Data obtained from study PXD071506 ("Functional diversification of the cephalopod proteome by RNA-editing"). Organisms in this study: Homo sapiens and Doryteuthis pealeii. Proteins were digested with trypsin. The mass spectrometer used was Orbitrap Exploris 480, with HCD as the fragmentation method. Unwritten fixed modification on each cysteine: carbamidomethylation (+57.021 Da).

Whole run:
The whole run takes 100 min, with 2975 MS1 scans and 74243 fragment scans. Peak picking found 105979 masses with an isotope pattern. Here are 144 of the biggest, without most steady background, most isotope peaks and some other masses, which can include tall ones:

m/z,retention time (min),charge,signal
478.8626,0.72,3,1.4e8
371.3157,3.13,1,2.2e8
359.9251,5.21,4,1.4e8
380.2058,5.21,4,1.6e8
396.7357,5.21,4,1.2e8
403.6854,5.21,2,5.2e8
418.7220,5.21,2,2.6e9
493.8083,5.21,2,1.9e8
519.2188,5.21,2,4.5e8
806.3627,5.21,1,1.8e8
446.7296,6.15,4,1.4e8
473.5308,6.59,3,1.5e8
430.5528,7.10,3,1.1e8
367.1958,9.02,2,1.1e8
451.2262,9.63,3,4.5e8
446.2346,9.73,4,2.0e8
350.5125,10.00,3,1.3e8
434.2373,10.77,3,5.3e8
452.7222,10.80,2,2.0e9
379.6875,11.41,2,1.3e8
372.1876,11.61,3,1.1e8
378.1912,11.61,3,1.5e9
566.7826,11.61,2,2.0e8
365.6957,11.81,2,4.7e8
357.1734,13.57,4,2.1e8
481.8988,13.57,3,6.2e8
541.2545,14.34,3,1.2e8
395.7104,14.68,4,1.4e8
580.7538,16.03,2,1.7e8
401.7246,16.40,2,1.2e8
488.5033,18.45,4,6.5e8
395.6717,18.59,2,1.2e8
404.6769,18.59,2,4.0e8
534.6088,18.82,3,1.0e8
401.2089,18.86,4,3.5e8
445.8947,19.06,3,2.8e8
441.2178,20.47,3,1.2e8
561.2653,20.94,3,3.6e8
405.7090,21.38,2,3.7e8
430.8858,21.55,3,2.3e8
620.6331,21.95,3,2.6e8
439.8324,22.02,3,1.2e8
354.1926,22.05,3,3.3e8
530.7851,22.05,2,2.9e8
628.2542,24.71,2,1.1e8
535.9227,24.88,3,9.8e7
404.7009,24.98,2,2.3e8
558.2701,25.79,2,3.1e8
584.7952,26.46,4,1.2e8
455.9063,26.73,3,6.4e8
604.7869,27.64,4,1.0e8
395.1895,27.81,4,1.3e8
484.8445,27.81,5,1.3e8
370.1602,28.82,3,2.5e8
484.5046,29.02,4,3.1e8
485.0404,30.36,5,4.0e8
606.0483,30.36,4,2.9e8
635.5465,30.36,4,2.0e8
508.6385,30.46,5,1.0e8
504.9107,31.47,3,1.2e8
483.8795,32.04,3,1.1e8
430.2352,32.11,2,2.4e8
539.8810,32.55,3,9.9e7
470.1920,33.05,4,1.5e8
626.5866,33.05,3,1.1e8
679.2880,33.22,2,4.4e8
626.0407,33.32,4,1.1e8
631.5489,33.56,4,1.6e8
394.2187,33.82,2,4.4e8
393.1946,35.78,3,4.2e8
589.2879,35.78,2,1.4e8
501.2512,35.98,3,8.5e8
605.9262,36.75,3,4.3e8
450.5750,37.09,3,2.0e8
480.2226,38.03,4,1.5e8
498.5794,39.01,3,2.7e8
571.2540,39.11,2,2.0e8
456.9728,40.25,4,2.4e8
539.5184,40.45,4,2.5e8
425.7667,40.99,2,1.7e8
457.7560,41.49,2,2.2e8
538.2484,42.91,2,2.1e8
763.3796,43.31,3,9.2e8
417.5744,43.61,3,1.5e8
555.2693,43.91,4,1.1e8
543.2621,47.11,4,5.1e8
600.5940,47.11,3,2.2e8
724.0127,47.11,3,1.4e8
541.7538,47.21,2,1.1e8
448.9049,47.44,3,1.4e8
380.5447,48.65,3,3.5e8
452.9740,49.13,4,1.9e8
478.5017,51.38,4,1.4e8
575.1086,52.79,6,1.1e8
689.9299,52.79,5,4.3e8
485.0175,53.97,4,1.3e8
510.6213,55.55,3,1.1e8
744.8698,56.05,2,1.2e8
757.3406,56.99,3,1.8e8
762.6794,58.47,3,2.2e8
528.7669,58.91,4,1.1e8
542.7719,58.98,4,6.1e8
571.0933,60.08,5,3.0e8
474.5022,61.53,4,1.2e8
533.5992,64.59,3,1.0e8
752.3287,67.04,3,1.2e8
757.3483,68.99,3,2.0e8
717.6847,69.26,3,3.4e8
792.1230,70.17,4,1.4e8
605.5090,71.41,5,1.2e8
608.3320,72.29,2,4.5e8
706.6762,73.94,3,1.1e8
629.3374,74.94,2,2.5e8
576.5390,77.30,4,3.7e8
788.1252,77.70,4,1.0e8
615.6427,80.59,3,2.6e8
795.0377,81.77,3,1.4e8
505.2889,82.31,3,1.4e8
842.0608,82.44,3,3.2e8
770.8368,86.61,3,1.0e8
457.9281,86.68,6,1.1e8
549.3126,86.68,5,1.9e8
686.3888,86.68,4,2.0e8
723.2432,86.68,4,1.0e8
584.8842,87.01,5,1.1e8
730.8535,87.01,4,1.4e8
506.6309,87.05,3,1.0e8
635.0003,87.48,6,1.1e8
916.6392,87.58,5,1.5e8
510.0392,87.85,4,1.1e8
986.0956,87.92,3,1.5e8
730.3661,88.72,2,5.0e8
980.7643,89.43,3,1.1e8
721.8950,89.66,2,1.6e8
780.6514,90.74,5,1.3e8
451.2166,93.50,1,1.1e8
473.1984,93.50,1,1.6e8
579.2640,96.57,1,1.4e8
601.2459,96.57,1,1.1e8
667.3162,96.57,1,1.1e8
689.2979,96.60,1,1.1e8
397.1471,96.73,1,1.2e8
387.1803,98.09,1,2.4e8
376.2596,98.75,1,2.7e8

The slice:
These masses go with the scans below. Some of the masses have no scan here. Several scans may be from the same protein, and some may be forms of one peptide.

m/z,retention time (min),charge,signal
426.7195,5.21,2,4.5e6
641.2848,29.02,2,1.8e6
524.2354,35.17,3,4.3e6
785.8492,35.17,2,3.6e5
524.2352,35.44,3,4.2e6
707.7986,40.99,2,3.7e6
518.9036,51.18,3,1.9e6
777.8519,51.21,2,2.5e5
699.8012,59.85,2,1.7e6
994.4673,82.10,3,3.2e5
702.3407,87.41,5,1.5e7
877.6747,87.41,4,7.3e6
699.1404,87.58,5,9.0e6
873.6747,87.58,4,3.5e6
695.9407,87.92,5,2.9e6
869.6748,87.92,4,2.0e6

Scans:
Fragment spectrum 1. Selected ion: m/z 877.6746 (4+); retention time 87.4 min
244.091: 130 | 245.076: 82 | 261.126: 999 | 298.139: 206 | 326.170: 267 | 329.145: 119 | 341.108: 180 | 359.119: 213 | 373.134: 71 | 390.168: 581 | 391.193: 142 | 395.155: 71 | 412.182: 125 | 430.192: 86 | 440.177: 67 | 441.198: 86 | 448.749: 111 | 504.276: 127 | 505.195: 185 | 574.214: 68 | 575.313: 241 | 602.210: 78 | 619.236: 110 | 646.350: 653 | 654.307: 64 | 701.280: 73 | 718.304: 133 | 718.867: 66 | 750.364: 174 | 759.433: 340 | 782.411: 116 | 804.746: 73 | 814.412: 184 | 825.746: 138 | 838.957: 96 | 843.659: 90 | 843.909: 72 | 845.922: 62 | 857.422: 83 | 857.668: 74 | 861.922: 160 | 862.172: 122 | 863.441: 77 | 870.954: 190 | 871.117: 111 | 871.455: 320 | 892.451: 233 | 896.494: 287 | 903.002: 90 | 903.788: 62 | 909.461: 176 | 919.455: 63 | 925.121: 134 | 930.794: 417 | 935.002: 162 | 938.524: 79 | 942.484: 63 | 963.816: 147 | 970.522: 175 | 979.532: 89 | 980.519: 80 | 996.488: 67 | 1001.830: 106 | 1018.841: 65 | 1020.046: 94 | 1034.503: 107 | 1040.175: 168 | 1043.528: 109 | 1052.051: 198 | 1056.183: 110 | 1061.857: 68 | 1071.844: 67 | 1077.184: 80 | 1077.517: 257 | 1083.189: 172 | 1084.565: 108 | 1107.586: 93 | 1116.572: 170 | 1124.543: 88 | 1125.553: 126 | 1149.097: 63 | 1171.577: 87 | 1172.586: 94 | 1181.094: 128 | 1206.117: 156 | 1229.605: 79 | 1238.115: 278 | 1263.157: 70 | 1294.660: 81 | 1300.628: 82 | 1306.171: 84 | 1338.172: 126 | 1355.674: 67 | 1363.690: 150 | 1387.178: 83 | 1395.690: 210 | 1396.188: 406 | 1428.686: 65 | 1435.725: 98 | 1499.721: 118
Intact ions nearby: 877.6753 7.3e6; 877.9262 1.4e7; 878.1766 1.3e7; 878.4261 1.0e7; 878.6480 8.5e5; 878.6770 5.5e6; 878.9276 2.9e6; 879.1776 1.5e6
Annotation: 391.193 y3, 504.276 y4, 575.313 y5, 646.350 y6, 759.433 y7, 896.494 y8, 448.749 y8++, 1043.528 y9, 1171.577 y10, 1300.628 y11, 1428.686 y12, 1499.721 y13, 750.364 y13++, 814.412 y14++, 870.954 y15++, 935.002 y16++, 970.522 y17++, 1052.051 y18++, 1116.572 y19++, 1181.094 y20++, 1238.115 y21++, 825.746 y21+++, 1294.660 y22++, 863.441 y22+++, 1338.172 y23++, 892.451 y23+++, 1395.690 y24++, 930.794 y24+++, 963.816 y25+++, 1001.830 y26+++, 1040.175 y27+++, 1083.189 y28+++, 261.126 b2, 390.168 b3, 505.195 b4, 619.236 b5, 718.304 b6, 979.532 y9-CH4SO, 1107.586 y10-CH4SO, 1435.725 y13-CH4SO, 782.411 y14-CH4SO++, 838.957 y15-CH4SO++, 903.002 y16-CH4SO++, 938.524 y17-CH4SO++, 1020.046 y18-CH4SO++, 1149.097 y20-CH4SO++, 1172.586 y20-NH3++, 1206.117 y21-CH4SO++, 1229.605 y21-NH3++, 1306.171 y23-CH4SO++, 1363.690 y24-CH4SO++, 1387.178 y24-NH3++, 326.170 b3-CH4SO, 441.198 b4-CH4SO, 602.210 b5-NH3, 654.307 b6-CH4SO, 701.280 b6-NH3, 244.091 int NE, 245.076 int ED, 329.145 int DNV, 341.108 int EDN-H2O, 359.119 int EDN, 373.134 int NEE, 430.192 int DSLN, 871.455 y15++ iso1, 1396.188 y24++ iso1
Leading candidate: M[Oxidation]LEDNVDSLNEEYAKLKAQEQM[Oxidation]HLAALSER (very strong)
Source protein: Kinesin heavy chain (P21613, Doryteuthis pealeii)

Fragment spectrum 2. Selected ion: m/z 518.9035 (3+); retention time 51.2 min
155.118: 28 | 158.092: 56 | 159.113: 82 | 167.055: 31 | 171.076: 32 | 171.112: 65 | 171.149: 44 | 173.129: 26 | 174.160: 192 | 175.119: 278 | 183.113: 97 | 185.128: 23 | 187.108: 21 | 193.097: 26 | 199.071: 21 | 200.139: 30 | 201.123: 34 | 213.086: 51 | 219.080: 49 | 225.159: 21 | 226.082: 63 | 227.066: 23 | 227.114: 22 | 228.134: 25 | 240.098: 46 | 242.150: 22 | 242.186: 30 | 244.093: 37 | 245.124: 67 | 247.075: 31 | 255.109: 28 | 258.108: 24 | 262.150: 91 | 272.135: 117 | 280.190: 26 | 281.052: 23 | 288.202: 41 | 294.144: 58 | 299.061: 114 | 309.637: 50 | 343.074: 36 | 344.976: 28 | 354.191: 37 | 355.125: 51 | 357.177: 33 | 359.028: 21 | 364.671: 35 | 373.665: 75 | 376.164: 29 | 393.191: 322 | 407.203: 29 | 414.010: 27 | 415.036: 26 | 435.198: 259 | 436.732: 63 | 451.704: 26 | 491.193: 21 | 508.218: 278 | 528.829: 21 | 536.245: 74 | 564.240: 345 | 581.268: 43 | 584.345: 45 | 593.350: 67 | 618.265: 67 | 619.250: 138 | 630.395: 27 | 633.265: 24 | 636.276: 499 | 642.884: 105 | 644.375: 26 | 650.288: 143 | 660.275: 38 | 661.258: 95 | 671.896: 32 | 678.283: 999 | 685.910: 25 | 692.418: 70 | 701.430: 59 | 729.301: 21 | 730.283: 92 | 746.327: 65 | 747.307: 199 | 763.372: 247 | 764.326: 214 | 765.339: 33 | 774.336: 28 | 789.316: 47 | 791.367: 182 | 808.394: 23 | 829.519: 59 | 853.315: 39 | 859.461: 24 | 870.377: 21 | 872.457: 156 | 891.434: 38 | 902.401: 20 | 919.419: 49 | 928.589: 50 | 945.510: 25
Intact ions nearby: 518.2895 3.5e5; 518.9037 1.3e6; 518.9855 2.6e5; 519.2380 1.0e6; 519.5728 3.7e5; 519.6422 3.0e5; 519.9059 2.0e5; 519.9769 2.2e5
Annotation: 175.119 y1, 262.150 y2, 393.191 y3, 508.218 y4, 636.276 y5, 272.135 b2, 435.198 b3, 564.240 b4, 678.283 b5, 791.367 b6, 919.419 b7, 158.092 y1-NH3, 245.124 y2-NH3, 376.164 y3-NH3, 491.193 y4-NH3, 618.265 y5-H2O, 619.250 y5-NH3, 309.637 y5-H2O++, 746.327 y6-H2O, 747.307 y6-NH3, 373.665 y6-H2O++, 255.109 b2-NH3, 660.275 b5-H2O, 661.258 b5-NH3, 774.336 b6-NH3, 902.401 b7-NH3, 451.704 b7-NH3++, 407.203 a3, 536.245 a4, 650.288 a5, 763.372 a6, 891.434 a7, 200.139 int NL-CO, 219.080 int MS, 226.082 int EN-H2O, 228.134 int NL, 242.150 int LQ, 244.093 int EN, 247.075 int DM, 357.177 int ENL
Leading candidate: RDYENLQQDMSR (very strong)
Source protein: Kinesin heavy chain (P21613, Doryteuthis pealeii)

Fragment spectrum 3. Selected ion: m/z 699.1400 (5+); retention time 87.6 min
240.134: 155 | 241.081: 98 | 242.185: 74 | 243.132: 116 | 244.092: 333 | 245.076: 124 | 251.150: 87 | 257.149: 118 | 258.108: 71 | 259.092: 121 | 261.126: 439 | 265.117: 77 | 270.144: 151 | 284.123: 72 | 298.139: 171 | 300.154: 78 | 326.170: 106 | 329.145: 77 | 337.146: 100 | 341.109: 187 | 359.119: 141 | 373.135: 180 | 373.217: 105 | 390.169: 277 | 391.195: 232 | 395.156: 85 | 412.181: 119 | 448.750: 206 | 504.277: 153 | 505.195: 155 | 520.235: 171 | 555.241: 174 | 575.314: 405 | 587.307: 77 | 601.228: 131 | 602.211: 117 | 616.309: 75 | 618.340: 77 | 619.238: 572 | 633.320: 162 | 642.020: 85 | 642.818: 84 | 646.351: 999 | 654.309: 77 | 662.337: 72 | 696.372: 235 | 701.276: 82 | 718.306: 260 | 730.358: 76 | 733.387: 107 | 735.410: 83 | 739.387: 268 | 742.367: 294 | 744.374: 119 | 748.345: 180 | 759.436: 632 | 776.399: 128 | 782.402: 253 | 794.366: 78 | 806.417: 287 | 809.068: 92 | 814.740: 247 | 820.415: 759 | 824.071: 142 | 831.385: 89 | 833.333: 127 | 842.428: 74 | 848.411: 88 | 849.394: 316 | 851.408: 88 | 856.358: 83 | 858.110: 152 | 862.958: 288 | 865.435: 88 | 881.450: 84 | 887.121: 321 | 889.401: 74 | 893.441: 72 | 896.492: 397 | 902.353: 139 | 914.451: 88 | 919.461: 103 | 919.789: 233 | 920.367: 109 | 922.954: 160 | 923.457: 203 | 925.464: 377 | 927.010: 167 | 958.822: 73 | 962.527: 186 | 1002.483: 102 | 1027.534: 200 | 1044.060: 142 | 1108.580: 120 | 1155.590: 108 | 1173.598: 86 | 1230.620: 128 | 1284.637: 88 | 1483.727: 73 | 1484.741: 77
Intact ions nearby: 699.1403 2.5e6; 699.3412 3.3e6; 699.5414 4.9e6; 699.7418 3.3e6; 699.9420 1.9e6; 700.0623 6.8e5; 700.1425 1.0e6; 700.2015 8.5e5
Relative to scan 1, the neutral mass is about 16.01 Da lighter. The peaks in common include scan 1's b6, y3, y4, y5, y6, y7, y8 and y8++. Shifted by that mass, divided by the ion's charge: scan 1's y9 to 1027.534, y10 to 1155.590, y11 to 1284.637, y13 to 1483.727, y13++ to 742.367.
Annotation: 391.195 y3, 504.277 y4, 575.314 y5, 646.351 y6, 759.436 y7, 896.492 y8, 448.750 y8++, 1027.534 y9, 1155.590 y10, 1284.637 y11, 642.818 y11++, 1483.727 y13, 742.367 y13++, 806.417 y14++, 862.958 y15++, 927.010 y16++, 618.340 y16+++, 962.527 y17++, 642.020 y17+++, 1044.060 y18++, 696.372 y18+++, 1108.580 y19++, 739.387 y19+++, 782.402 y20+++, 820.415 y21+++, 858.110 y22+++, 887.121 y23+++, 925.464 y24+++, 261.126 b2, 390.169 b3, 505.195 b4, 619.238 b5, 718.306 b6, 833.333 b7, 920.367 b8, 326.170 b3-CH4SO, 555.241 b5-CH4SO, 601.228 b5-H2O, 602.211 b5-NH3, 654.309 b6-CH4SO, 701.276 b6-NH3, 902.353 b8-H2O, 241.081 int EE-H2O, 242.185 int KL, 243.132 int LE, 244.092 int NE, 245.076 int ED, 251.150 int HL, 258.108 int QE, 259.092 int EE, 329.145 int DNV, 341.109 int EDN-H2O, 359.119 int EDN, 373.135 int NEE, 1484.741 y13 iso1
Leading candidate: M[Oxidation]LEDNVDSLNEEYAKLKAQEQMHLAALSER (very strong)
Source protein: Kinesin heavy chain (P21613, Doryteuthis pealeii)

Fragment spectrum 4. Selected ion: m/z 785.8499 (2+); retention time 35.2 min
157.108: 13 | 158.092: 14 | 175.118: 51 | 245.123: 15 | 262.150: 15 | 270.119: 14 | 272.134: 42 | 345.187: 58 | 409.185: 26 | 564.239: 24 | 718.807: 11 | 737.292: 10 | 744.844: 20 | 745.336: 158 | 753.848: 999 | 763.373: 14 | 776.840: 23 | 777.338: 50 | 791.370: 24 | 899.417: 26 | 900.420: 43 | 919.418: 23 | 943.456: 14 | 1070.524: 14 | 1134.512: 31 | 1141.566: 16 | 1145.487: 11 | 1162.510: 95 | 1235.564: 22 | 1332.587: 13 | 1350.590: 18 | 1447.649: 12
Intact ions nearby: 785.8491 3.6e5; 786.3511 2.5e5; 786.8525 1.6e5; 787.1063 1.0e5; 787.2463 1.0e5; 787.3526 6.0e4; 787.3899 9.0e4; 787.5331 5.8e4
Compared with scan 2, the neutral mass is about 16.00 Da heavier. Shared peaks include that scan's b2, b4, b6, b7, y1 and y2. Shifted by that mass: scan 2's y3 to 409.185.
Annotation: 175.118 y1, 262.150 y2, 409.185 y3, 272.134 b2, 564.239 b4, 791.370 b6, 919.418 b7, 1162.510 b9, 157.108 y1-H2O, 158.092 y1-NH3, 245.123 y2-NH3, 345.187 y3-CH4SO, 943.456 y8-CH4SO, 1235.564 y10-CH4SO, 1350.590 y11-CH4SO, 1145.487 b9-NH3, 763.373 a6, 1134.512 a9, 753.848 prec-CH4SO++, 776.840 prec-H2O++, 777.338 prec-NH3++
Leading candidate: RDYENLQQDM[Oxidation]SR (very strong)
Source protein: Kinesin heavy chain (P21613, Doryteuthis pealeii)

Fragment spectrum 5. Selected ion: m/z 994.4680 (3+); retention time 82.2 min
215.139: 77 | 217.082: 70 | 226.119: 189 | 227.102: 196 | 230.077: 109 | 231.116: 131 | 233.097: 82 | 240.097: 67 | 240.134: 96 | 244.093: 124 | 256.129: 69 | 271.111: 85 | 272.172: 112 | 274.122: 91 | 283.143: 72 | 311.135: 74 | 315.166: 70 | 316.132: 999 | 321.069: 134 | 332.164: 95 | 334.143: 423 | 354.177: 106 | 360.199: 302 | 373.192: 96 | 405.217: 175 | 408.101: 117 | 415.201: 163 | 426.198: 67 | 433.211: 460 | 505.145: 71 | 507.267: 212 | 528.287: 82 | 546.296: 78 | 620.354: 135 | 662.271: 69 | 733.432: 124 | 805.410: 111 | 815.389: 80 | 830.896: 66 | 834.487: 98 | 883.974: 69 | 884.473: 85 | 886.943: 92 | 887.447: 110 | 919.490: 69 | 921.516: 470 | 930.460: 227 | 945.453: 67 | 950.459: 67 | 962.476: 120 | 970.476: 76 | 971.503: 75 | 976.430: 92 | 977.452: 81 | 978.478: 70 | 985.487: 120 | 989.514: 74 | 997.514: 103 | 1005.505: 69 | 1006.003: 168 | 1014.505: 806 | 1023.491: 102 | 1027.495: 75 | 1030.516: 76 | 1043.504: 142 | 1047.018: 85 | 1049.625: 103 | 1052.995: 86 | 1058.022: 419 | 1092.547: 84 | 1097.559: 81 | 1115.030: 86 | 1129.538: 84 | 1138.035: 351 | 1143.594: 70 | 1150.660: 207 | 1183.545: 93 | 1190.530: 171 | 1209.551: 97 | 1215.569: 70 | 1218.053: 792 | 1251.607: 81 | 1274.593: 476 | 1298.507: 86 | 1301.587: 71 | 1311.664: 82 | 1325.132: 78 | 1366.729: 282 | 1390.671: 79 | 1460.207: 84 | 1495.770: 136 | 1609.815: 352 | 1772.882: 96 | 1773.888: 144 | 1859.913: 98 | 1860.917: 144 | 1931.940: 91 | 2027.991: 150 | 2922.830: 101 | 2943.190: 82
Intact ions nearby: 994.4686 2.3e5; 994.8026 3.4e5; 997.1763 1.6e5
Annotation: 360.199 y3, 507.267 y4, 620.354 y5, 733.432 y6, 834.487 y7, 921.516 y8, 1150.660 y10, 1366.729 y12, 1495.770 y13, 1609.815 y14, 805.410 y14++, 1772.882 y15, 886.943 y15++, 1859.913 y16, 930.460 y16++, 2027.991 y18, 1014.505 y18++, 1058.022 y19++, 1138.035 y20++, 1218.053 y21++, 1274.593 y22++, 334.143 b3, 433.211 b4, 546.296 b5, 1005.505 y18-H2O++, 316.132 b3-H2O, 415.201 b4-H2O, 528.287 b5-H2O, 405.217 a4, 215.139 int TL, 217.082 int ES, 231.116 int MV, 233.097 int TM, 244.093 int NE, 256.129 int SPA, 274.122 int IC, 321.069 int CC, 332.164 int TMV, 373.192 int VIC, 408.101 int CCS, 887.447 y15++ iso1, 1006.003 y18-H2O++ iso1, 1773.888 y15 iso1, 1860.917 y16 iso1
Leading candidate: TTMVICCSPASYNESETKSTLLFGQR picked at isotope +1 (very strong)
Source protein: Kinesin heavy chain (P21613, Doryteuthis pealeii)

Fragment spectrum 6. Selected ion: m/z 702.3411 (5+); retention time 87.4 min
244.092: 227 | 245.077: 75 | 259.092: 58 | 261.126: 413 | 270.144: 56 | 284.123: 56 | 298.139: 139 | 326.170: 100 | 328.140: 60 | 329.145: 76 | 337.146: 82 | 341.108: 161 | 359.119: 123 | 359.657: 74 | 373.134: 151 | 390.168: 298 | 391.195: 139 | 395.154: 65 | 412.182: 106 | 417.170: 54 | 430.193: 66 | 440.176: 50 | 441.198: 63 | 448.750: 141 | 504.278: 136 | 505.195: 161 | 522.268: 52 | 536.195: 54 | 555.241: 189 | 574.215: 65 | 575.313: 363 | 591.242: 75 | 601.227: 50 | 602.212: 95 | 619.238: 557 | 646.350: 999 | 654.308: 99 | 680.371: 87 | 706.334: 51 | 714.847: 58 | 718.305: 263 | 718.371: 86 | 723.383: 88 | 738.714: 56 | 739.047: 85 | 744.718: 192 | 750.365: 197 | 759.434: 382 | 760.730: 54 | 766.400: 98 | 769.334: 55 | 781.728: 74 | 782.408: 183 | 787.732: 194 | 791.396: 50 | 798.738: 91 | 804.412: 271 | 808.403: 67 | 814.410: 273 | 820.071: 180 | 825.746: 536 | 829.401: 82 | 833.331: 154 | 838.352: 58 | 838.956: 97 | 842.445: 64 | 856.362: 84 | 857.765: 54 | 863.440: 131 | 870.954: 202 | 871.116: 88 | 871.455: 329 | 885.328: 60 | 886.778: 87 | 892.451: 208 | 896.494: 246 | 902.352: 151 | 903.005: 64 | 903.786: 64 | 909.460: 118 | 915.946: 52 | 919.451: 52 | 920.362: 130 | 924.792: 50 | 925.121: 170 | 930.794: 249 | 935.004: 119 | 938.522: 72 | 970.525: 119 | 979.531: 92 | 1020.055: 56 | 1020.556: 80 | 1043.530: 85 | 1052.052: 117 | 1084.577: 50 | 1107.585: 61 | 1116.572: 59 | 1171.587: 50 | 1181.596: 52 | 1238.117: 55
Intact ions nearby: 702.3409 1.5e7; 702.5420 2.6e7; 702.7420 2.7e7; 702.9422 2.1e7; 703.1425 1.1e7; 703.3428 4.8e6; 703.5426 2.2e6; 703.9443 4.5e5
The same neutral mass as scan 1, at another charge and at about the same time. Shared peaks include scan 1's y17++, y18++, y19++, y21++, y21+++, y22+++, y23+++ and y24+++.
Annotation: 391.195 y3, 504.278 y4, 575.313 y5, 646.350 y6, 759.434 y7, 896.494 y8, 448.750 y8++, 1043.530 y9, 522.268 y9++, 1171.587 y10, 714.847 y12++, 750.365 y13++, 814.410 y14++, 870.954 y15++, 935.004 y16++, 970.525 y17++, 1052.052 y18++, 1116.572 y19++, 744.718 y19+++, 787.732 y20+++, 1238.117 y21++, 825.746 y21+++, 863.440 y22+++, 892.451 y23+++, 930.794 y24+++, 261.126 b2, 390.168 b3, 505.195 b4, 619.238 b5, 718.305 b6, 833.331 b7, 920.362 b8, 979.531 y9-CH4SO, 1107.585 y10-CH4SO, 706.334 y12-NH3++, 718.371 y13-CH4SO++, 782.408 y14-CH4SO++, 838.956 y15-CH4SO++, 903.005 y16-CH4SO++, 938.522 y17-CH4SO++, 1020.055 y18-CH4SO++, 1084.577 y19-CH4SO++, 326.170 b3-CH4SO, 441.198 b4-CH4SO, 555.241 b5-CH4SO, 601.227 b5-H2O, 602.212 b5-NH3, 654.308 b6-CH4SO, 769.334 b7-CH4SO, 856.362 b8-CH4SO, 902.352 b8-H2O, 591.242 a5, 244.092 int NE, 245.077 int ED, 259.092 int EE, 329.145 int DNV, 341.108 int EDN-H2O, 359.119 int EDN, 373.134 int NEE, 430.193 int DSLN, 536.195 int NEEY, 871.455 y15++ iso1, 1020.556 y18-CH4SO++ iso1
Leading candidate: M[Oxidation]LEDNVDSLNEEYAKLKAQEQM[Oxidation]HLAALSER (very strong)
Source protein: Kinesin heavy chain (P21613, Doryteuthis pealeii)

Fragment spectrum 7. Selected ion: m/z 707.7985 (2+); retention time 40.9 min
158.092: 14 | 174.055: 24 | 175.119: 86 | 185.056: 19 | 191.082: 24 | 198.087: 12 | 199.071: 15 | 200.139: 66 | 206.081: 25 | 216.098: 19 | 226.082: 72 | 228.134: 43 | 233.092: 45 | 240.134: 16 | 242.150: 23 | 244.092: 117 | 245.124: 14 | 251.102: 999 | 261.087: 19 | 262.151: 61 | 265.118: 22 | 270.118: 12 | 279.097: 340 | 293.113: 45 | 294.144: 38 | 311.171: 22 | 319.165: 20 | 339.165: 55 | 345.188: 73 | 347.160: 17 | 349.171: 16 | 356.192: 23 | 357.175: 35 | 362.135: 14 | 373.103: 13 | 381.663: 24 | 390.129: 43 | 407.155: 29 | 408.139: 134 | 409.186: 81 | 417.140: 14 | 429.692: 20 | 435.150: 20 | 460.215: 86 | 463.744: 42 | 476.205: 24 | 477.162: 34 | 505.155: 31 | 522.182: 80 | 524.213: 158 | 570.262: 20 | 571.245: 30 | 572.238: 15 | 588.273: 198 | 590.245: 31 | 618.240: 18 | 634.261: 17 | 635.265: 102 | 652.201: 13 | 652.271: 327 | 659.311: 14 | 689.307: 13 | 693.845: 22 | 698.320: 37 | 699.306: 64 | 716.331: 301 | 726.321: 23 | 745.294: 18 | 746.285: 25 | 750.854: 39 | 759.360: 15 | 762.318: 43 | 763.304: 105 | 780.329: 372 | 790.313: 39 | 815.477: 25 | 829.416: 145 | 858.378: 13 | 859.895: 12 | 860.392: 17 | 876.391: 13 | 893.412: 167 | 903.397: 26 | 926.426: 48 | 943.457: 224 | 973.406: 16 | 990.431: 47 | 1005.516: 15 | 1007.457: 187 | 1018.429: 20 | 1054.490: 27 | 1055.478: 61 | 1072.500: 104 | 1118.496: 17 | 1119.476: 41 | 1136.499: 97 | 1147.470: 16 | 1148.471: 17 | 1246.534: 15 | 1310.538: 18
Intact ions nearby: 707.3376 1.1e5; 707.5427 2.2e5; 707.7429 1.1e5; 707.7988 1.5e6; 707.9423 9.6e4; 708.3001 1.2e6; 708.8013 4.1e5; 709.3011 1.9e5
Against scan 4, the neutral mass is about 156.10 Da lighter. The peaks in common include scan 4's y1, y2 and y3. Shifted by that mass: scan 4's b4 to 408.139 (b3 here), b6 to 635.265 (b5 here).
Annotation: 175.119 y1, 262.151 y2, 409.186 y3, 524.213 y4, 652.271 y5, 780.329 y6, 893.412 y7, 1007.457 y8, 1136.499 y9, 279.097 b2, 408.139 b3, 522.182 b4, 635.265 b5, 158.092 y1-NH3, 245.124 y2-NH3, 345.188 y3-CH4SO, 460.215 y4-CH4SO, 588.273 y5-CH4SO, 634.261 y5-H2O, 716.331 y6-CH4SO, 762.318 y6-H2O, 763.304 y6-NH3, 381.663 y6-H2O++, 829.416 y7-CH4SO, 876.391 y7-NH3, 943.457 y8-CH4SO, 990.431 y8-NH3, 1072.500 y9-CH4SO, 1118.496 y9-H2O, 1119.476 y9-NH3, 261.087 b2-H2O, 390.129 b3-H2O, 505.155 b4-NH3, 618.240 b5-NH3, 251.102 a2, 200.139 int NL-CO, 216.098 int EN-CO, 226.082 int EN-H2O, 228.134 int NL, 242.150 int LQ, 244.092 int EN, 265.118 int YE-CO, 293.113 int YE, 339.165 int ENL-H2O, 356.192 int NLQ, 357.175 int ENL, 407.155 int YEN
Leading candidate: DYENLQQDM[Oxidation]SR (very strong)
Source protein: Kinesin heavy chain (P21613, Doryteuthis pealeii)

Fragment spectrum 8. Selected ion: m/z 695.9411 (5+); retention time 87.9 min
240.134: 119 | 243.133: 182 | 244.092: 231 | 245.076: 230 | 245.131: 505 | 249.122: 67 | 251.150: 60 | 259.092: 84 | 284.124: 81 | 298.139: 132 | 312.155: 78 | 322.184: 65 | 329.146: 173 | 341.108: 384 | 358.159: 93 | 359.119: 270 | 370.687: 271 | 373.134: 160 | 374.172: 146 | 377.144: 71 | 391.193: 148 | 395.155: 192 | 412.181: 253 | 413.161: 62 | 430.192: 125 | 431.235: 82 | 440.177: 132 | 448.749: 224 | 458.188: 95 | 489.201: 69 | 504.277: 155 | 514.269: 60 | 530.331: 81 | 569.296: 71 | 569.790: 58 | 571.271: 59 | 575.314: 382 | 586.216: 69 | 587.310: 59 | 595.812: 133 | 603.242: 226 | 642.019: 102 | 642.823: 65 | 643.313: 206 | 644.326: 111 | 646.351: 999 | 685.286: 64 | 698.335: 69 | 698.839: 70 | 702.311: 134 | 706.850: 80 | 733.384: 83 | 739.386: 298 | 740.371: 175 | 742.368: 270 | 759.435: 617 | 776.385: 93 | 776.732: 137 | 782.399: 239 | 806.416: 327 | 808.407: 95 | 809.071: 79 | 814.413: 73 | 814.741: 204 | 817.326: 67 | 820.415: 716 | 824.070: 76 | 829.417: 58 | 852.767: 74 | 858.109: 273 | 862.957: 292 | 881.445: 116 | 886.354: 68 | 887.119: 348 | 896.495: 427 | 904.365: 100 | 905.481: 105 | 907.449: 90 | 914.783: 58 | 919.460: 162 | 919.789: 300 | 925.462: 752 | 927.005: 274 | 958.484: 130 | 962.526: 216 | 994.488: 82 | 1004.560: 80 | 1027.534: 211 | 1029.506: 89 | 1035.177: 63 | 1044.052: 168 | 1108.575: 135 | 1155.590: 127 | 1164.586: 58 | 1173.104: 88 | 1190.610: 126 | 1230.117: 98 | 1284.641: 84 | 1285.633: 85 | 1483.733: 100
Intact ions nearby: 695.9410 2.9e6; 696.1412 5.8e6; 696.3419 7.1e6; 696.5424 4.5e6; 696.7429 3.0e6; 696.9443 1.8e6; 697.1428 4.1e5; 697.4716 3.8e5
Against scan 3, the neutral mass is about 15.99 Da lighter. Recurring here: scan 3's y18++, y19++, y19+++, y20+++, y21+++, y22+++, y23+++ and y24+++. Moved by the same mass: scan 3's b2 to 245.131, b3 to 374.172, b4 to 489.201, b5 to 603.242, b6 to 702.311.
Annotation: 391.193 y3, 504.277 y4, 575.314 y5, 646.351 y6, 759.435 y7, 896.495 y8, 448.749 y8++, 1027.534 y9, 514.269 y9++, 1155.590 y10, 1284.641 y11, 642.823 y11++, 706.850 y12++, 1483.733 y13, 742.368 y13++, 806.416 y14++, 862.957 y15++, 927.005 y16++, 962.526 y17++, 642.019 y17+++, 1044.052 y18++, 1108.575 y19++, 739.386 y19+++, 1173.104 y20++, 782.399 y20+++, 1230.117 y21++, 820.415 y21+++, 858.109 y22+++, 887.119 y23+++, 925.462 y24+++, 958.484 y25+++, 245.131 b2, 374.172 b3, 489.201 b4, 603.242 b5, 702.311 b6, 904.365 b8, 569.296 y10-H2O++, 569.790 y10-NH3++, 698.335 y12-NH3++, 1164.586 y20-NH3++, 586.216 b5-NH3, 685.286 b6-NH3, 886.354 b8-H2O, 243.133 int LE, 244.092 int NE, 245.076 int ED, 251.150 int HL, 259.092 int EE, 322.184 int HLA, 329.146 int DNV, 341.108 int EDN-H2O, 358.159 int LED, 359.119 int EDN, 373.134 int NEE, 430.192 int DSLN, 458.188 int EDNV, 698.839 y12-NH3++ iso1, 1285.633 y11 iso1
Leading candidate: MLEDNVDSLNEEYAKLKAQEQMHLAALSER (very strong)
Source protein: Kinesin heavy chain (P21613, Doryteuthis pealeii)

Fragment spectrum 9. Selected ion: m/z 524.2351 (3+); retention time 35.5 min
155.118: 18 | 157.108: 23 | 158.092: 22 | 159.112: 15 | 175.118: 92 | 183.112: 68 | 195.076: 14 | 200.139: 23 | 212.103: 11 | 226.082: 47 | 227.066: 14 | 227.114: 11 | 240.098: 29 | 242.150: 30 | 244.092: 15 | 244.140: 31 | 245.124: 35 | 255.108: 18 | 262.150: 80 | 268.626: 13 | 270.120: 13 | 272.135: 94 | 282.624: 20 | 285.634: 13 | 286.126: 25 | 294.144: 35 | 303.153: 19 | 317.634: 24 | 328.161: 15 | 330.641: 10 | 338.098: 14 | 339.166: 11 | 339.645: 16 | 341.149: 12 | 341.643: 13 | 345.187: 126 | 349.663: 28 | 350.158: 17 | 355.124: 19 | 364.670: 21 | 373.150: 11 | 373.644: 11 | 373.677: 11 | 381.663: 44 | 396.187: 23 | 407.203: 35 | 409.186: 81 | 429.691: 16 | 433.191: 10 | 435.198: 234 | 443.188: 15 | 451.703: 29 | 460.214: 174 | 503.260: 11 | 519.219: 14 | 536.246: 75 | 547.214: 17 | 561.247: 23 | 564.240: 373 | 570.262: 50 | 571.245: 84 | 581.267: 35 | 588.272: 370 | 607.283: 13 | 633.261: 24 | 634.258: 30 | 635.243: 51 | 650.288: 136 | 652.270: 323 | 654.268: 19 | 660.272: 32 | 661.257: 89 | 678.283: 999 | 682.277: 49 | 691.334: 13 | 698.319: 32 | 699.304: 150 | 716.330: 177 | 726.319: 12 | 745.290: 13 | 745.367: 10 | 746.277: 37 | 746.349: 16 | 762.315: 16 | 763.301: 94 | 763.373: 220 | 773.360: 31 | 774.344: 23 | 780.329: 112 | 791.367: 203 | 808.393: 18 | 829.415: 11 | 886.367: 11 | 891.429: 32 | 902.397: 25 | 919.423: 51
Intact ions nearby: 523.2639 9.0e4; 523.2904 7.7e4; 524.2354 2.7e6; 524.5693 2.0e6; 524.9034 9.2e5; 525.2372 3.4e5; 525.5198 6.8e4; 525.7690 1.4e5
The same neutral mass as scan 4, in a different charge state and at about the same time. Recurring here: that scan's b2, b4, b6, b7, y1, y2 and y3.
Annotation: 175.118 y1, 262.150 y2, 409.186 y3, 652.270 y5, 780.329 y6, 650.288 y10++, 272.135 b2, 435.198 b3, 564.240 b4, 282.624 b4++, 678.283 b5, 339.645 b5++, 791.367 b6, 396.187 b6++, 919.423 b7, 460.214 b7++, 157.108 y1-H2O, 158.092 y1-NH3, 245.124 y2-NH3, 345.187 y3-CH4SO, 588.272 y5-CH4SO, 634.258 y5-H2O, 635.243 y5-NH3, 317.634 y5-H2O++, 716.330 y6-CH4SO, 762.315 y6-H2O, 763.301 y6-NH3, 381.663 y6-H2O++, 829.415 y7-CH4SO, 255.108 b2-NH3, 547.214 b4-NH3, 660.272 b5-H2O, 661.257 b5-NH3, 330.641 b5-H2O++, 773.360 b6-H2O, 774.344 b6-NH3, 902.397 b7-NH3, 451.703 b7-NH3++, 244.140 a2, 407.203 a3, 536.246 a4, 763.373 a6, 891.429 a7, 226.082 int EN-H2O, 242.150 int LQ, 244.092 int EN
Leading candidate: RDYENLQQDM[Oxidation]SR (very strong)
Source protein: Kinesin heavy chain (P21613, Doryteuthis pealeii)

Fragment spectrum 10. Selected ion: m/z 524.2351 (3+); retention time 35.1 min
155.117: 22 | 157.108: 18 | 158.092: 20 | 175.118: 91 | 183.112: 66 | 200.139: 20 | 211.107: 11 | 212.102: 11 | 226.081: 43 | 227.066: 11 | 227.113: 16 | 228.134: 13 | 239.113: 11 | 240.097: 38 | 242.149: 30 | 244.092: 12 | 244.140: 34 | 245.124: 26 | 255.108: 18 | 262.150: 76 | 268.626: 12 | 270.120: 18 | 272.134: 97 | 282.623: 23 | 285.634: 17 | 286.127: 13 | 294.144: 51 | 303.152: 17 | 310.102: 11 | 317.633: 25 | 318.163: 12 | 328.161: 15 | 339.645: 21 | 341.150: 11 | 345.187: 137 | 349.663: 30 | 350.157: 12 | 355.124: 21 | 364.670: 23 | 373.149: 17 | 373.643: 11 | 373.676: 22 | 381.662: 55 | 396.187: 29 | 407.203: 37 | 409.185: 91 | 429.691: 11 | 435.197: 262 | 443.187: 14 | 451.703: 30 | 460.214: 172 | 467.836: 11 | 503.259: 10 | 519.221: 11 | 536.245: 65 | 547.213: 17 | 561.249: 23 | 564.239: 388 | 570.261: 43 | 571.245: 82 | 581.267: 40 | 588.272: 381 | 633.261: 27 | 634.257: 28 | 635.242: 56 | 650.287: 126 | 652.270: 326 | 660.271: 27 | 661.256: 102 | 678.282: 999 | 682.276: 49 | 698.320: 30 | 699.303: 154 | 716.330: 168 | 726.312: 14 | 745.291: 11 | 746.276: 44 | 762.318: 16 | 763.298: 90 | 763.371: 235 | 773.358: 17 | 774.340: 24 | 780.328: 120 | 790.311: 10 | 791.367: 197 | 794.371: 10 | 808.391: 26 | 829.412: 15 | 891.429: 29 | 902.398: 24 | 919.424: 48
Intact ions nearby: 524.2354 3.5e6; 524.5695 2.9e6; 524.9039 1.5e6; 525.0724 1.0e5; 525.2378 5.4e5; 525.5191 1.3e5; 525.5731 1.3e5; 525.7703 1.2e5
The same precursor as scan 9 and at about the same time. Recurring here: scan 9's b7, b7++, y1, y2, y3, y5, y6 and y10++.
Annotation: 175.118 y1, 262.150 y2, 409.185 y3, 652.270 y5, 780.328 y6, 650.287 y10++, 272.134 b2, 435.197 b3, 564.239 b4, 282.623 b4++, 678.282 b5, 339.645 b5++, 791.367 b6, 396.187 b6++, 919.424 b7, 460.214 b7++, 157.108 y1-H2O, 158.092 y1-NH3, 245.124 y2-NH3, 345.187 y3-CH4SO, 588.272 y5-CH4SO, 634.257 y5-H2O, 635.242 y5-NH3, 317.633 y5-H2O++, 716.330 y6-CH4SO, 762.318 y6-H2O, 763.298 y6-NH3, 381.662 y6-H2O++, 829.412 y7-CH4SO, 255.108 b2-NH3, 547.213 b4-NH3, 660.271 b5-H2O, 661.256 b5-NH3, 773.358 b6-H2O, 774.340 b6-NH3, 902.398 b7-NH3, 451.703 b7-NH3++, 244.140 a2, 407.203 a3, 536.245 a4, 763.371 a6, 891.429 a7, 200.139 int NL-CO, 226.081 int EN-H2O, 228.134 int NL, 242.149 int LQ, 244.092 int EN
Leading candidate: RDYENLQQDM[Oxidation]SR (very strong)
Source protein: Kinesin heavy chain (P21613, Doryteuthis pealeii)

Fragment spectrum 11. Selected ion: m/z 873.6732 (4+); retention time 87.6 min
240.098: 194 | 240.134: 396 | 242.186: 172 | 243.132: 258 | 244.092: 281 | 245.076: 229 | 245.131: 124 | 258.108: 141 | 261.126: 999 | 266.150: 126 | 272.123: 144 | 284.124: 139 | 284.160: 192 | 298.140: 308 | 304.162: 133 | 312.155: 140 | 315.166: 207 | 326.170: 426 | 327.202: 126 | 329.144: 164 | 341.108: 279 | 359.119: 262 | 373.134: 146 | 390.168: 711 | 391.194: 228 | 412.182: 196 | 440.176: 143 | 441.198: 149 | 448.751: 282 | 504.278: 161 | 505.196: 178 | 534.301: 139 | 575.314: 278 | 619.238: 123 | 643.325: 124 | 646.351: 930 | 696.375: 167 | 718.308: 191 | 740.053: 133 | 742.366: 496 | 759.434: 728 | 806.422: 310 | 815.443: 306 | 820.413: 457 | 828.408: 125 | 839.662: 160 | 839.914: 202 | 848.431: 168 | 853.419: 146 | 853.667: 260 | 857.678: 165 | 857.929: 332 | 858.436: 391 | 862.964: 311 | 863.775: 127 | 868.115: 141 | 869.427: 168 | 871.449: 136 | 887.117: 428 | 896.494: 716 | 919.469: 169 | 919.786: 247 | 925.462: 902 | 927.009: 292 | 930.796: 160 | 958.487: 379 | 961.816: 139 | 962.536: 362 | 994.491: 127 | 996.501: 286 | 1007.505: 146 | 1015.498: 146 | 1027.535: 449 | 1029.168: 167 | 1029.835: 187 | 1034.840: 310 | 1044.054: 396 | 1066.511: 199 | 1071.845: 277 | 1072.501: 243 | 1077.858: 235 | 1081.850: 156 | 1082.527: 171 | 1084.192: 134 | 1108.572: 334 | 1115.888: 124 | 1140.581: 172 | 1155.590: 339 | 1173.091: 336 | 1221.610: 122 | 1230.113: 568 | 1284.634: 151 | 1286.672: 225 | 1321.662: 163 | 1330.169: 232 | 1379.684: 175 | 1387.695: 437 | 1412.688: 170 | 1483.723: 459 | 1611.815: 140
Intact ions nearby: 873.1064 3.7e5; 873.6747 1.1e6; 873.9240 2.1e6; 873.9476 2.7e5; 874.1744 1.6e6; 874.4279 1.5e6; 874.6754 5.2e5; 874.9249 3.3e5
The same neutral mass as scan 3, in a different charge state and at about the same time. Shared peaks include scan 3's y16++, y17++, y18++, y18+++, y19++, y21+++, y23+++ and y24+++.
Annotation: 304.162 y2, 391.194 y3, 504.278 y4, 575.314 y5, 646.351 y6, 759.434 y7, 896.494 y8, 448.751 y8++, 1027.535 y9, 1155.590 y10, 1284.634 y11, 1412.688 y12, 1483.723 y13, 742.366 y13++, 1611.815 y14, 806.422 y14++, 862.964 y15++, 927.009 y16++, 962.536 y17++, 1044.054 y18++, 696.375 y18+++, 1108.572 y19++, 1173.091 y20++, 1230.113 y21++, 820.413 y21+++, 1286.672 y22++, 1330.169 y23++, 887.117 y23+++, 1387.695 y24++, 925.462 y24+++, 958.487 y25+++, 996.501 y26+++, 1034.840 y27+++, 1077.858 y28+++, 261.126 b2, 390.168 b3, 505.196 b4, 619.238 b5, 718.308 b6, 315.166 y6-NH3++, 1221.610 y21-NH3++, 1321.662 y23-NH3++, 326.170 b3-CH4SO, 441.198 b4-CH4SO, 857.678 prec-CH4SO++++, 869.427 prec-NH3++++, 240.098 int QE-H2O, 242.186 int KL, 243.132 int LE, 244.092 int NE, 245.076 int ED, 258.108 int QE, 329.144 int DNV, 341.108 int EDN-H2O, 359.119 int EDN, 373.134 int NEE, 857.929 prec-CH4SO++++ iso1
Leading candidate: M[Oxidation]LEDNVDSLNEEYAKLKAQEQMHLAALSER (very strong)
Source protein: Kinesin heavy chain (P21613, Doryteuthis pealeii)

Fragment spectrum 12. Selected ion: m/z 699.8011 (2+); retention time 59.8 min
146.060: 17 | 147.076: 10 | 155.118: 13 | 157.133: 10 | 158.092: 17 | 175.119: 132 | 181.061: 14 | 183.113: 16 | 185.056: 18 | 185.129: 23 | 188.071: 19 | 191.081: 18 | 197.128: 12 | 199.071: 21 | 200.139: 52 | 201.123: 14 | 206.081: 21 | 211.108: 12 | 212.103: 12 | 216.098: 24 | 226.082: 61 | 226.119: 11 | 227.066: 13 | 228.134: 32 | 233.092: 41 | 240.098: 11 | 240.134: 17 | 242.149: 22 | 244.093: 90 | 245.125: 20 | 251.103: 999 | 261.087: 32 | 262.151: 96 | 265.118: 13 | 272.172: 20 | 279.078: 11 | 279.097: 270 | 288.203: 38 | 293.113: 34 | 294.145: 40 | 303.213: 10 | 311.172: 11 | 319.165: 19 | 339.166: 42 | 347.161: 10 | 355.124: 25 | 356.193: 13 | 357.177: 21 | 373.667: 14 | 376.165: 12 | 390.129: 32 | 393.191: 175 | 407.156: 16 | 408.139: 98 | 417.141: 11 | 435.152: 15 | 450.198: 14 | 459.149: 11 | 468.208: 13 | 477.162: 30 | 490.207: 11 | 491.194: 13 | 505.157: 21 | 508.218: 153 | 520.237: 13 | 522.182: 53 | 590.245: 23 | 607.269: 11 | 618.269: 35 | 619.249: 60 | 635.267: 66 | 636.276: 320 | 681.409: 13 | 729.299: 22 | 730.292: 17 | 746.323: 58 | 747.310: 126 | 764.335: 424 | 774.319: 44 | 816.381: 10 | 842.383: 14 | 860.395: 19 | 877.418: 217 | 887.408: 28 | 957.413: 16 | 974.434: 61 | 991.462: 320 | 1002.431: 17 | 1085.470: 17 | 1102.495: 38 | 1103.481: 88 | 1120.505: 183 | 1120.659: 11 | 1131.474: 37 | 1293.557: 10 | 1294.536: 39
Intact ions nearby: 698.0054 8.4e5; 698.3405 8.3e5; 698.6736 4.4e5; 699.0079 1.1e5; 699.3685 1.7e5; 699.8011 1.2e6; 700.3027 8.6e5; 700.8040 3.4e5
Against scan 7, this peptide measures about 15.99 Da lighter. Recurring here: scan 7's b2, b3, b4, b5, y1 and y2. Moved by the same mass: scan 7's y3 to 393.191, y4 to 508.218, y5 to 636.276, y6 to 764.335, y7 to 877.418.
Annotation: 175.119 y1, 262.151 y2, 393.191 y3, 508.218 y4, 636.276 y5, 764.335 y6, 877.418 y7, 991.462 y8, 1120.505 y9, 279.097 b2, 408.139 b3, 522.182 b4, 635.267 b5, 158.092 y1-NH3, 245.125 y2-NH3, 376.165 y3-NH3, 490.207 y4-H2O, 491.194 y4-NH3, 618.269 y5-H2O, 619.249 y5-NH3, 746.323 y6-H2O, 747.310 y6-NH3, 373.667 y6-H2O++, 860.395 y7-NH3, 974.434 y8-NH3, 1102.495 y9-H2O, 1103.481 y9-NH3, 261.087 b2-H2O, 390.129 b3-H2O, 505.157 b4-NH3, 251.103 a2, 607.269 a5, 200.139 int NL-CO, 216.098 int EN-CO, 226.082 int EN-H2O, 228.134 int NL, 242.149 int LQ, 244.093 int EN, 265.118 int YE-CO, 293.113 int YE, 339.166 int ENL-H2O, 356.193 int NLQ, 357.177 int ENL, 407.156 int YEN, 520.237 int YENL
Leading candidate: DYENLQQDMSR (very strong)
Source protein: Kinesin heavy chain (P21613, Doryteuthis pealeii)

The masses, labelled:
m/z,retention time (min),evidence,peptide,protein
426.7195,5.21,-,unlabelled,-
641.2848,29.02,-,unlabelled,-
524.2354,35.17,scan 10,RDYENLQQDM[Oxidation]SR,Kinesin heavy chain (P21613)
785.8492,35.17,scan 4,RDYENLQQDM[Oxidation]SR,Kinesin heavy chain (P21613)
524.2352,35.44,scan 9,RDYENLQQDM[Oxidation]SR,Kinesin heavy chain (P21613)
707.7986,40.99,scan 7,DYENLQQDM[Oxidation]SR,Kinesin heavy chain (P21613)
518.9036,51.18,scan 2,RDYENLQQDMSR,Kinesin heavy chain (P21613)
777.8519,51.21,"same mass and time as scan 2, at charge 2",RDYENLQQDMSR,Kinesin heavy chain (P21613)
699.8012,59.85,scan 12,DYENLQQDMSR,Kinesin heavy chain (P21613)
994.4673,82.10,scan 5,TTMVICCSPASYNESETKSTLLFGQR picked at isotope +1,Kinesin heavy chain (P21613)
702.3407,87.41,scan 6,M[Oxidation]LEDNVDSLNEEYAKLKAQEQM[Oxidation]HLAALSER,Kinesin heavy chain (P21613)
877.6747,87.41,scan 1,M[Oxidation]LEDNVDSLNEEYAKLKAQEQM[Oxidation]HLAALSER,Kinesin heavy chain (P21613)
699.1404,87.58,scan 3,M[Oxidation]LEDNVDSLNEEYAKLKAQEQMHLAALSER,Kinesin heavy chain (P21613)
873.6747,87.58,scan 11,M[Oxidation]LEDNVDSLNEEYAKLKAQEQMHLAALSER,Kinesin heavy chain (P21613)
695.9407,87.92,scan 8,MLEDNVDSLNEEYAKLKAQEQMHLAALSER,Kinesin heavy chain (P21613)
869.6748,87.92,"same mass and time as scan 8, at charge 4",MLEDNVDSLNEEYAKLKAQEQMHLAALSER,Kinesin heavy chain (P21613)

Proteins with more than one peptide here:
- Scans 1, 2, 3, 4, 5, 6, 7, 8, 9, 10, 11 and 12: 4 peptides of Kinesin heavy chain (P21613, Doryteuthis pealeii). These scans cover residues 297-322, 459-470 and 656-685 of its 967 residues.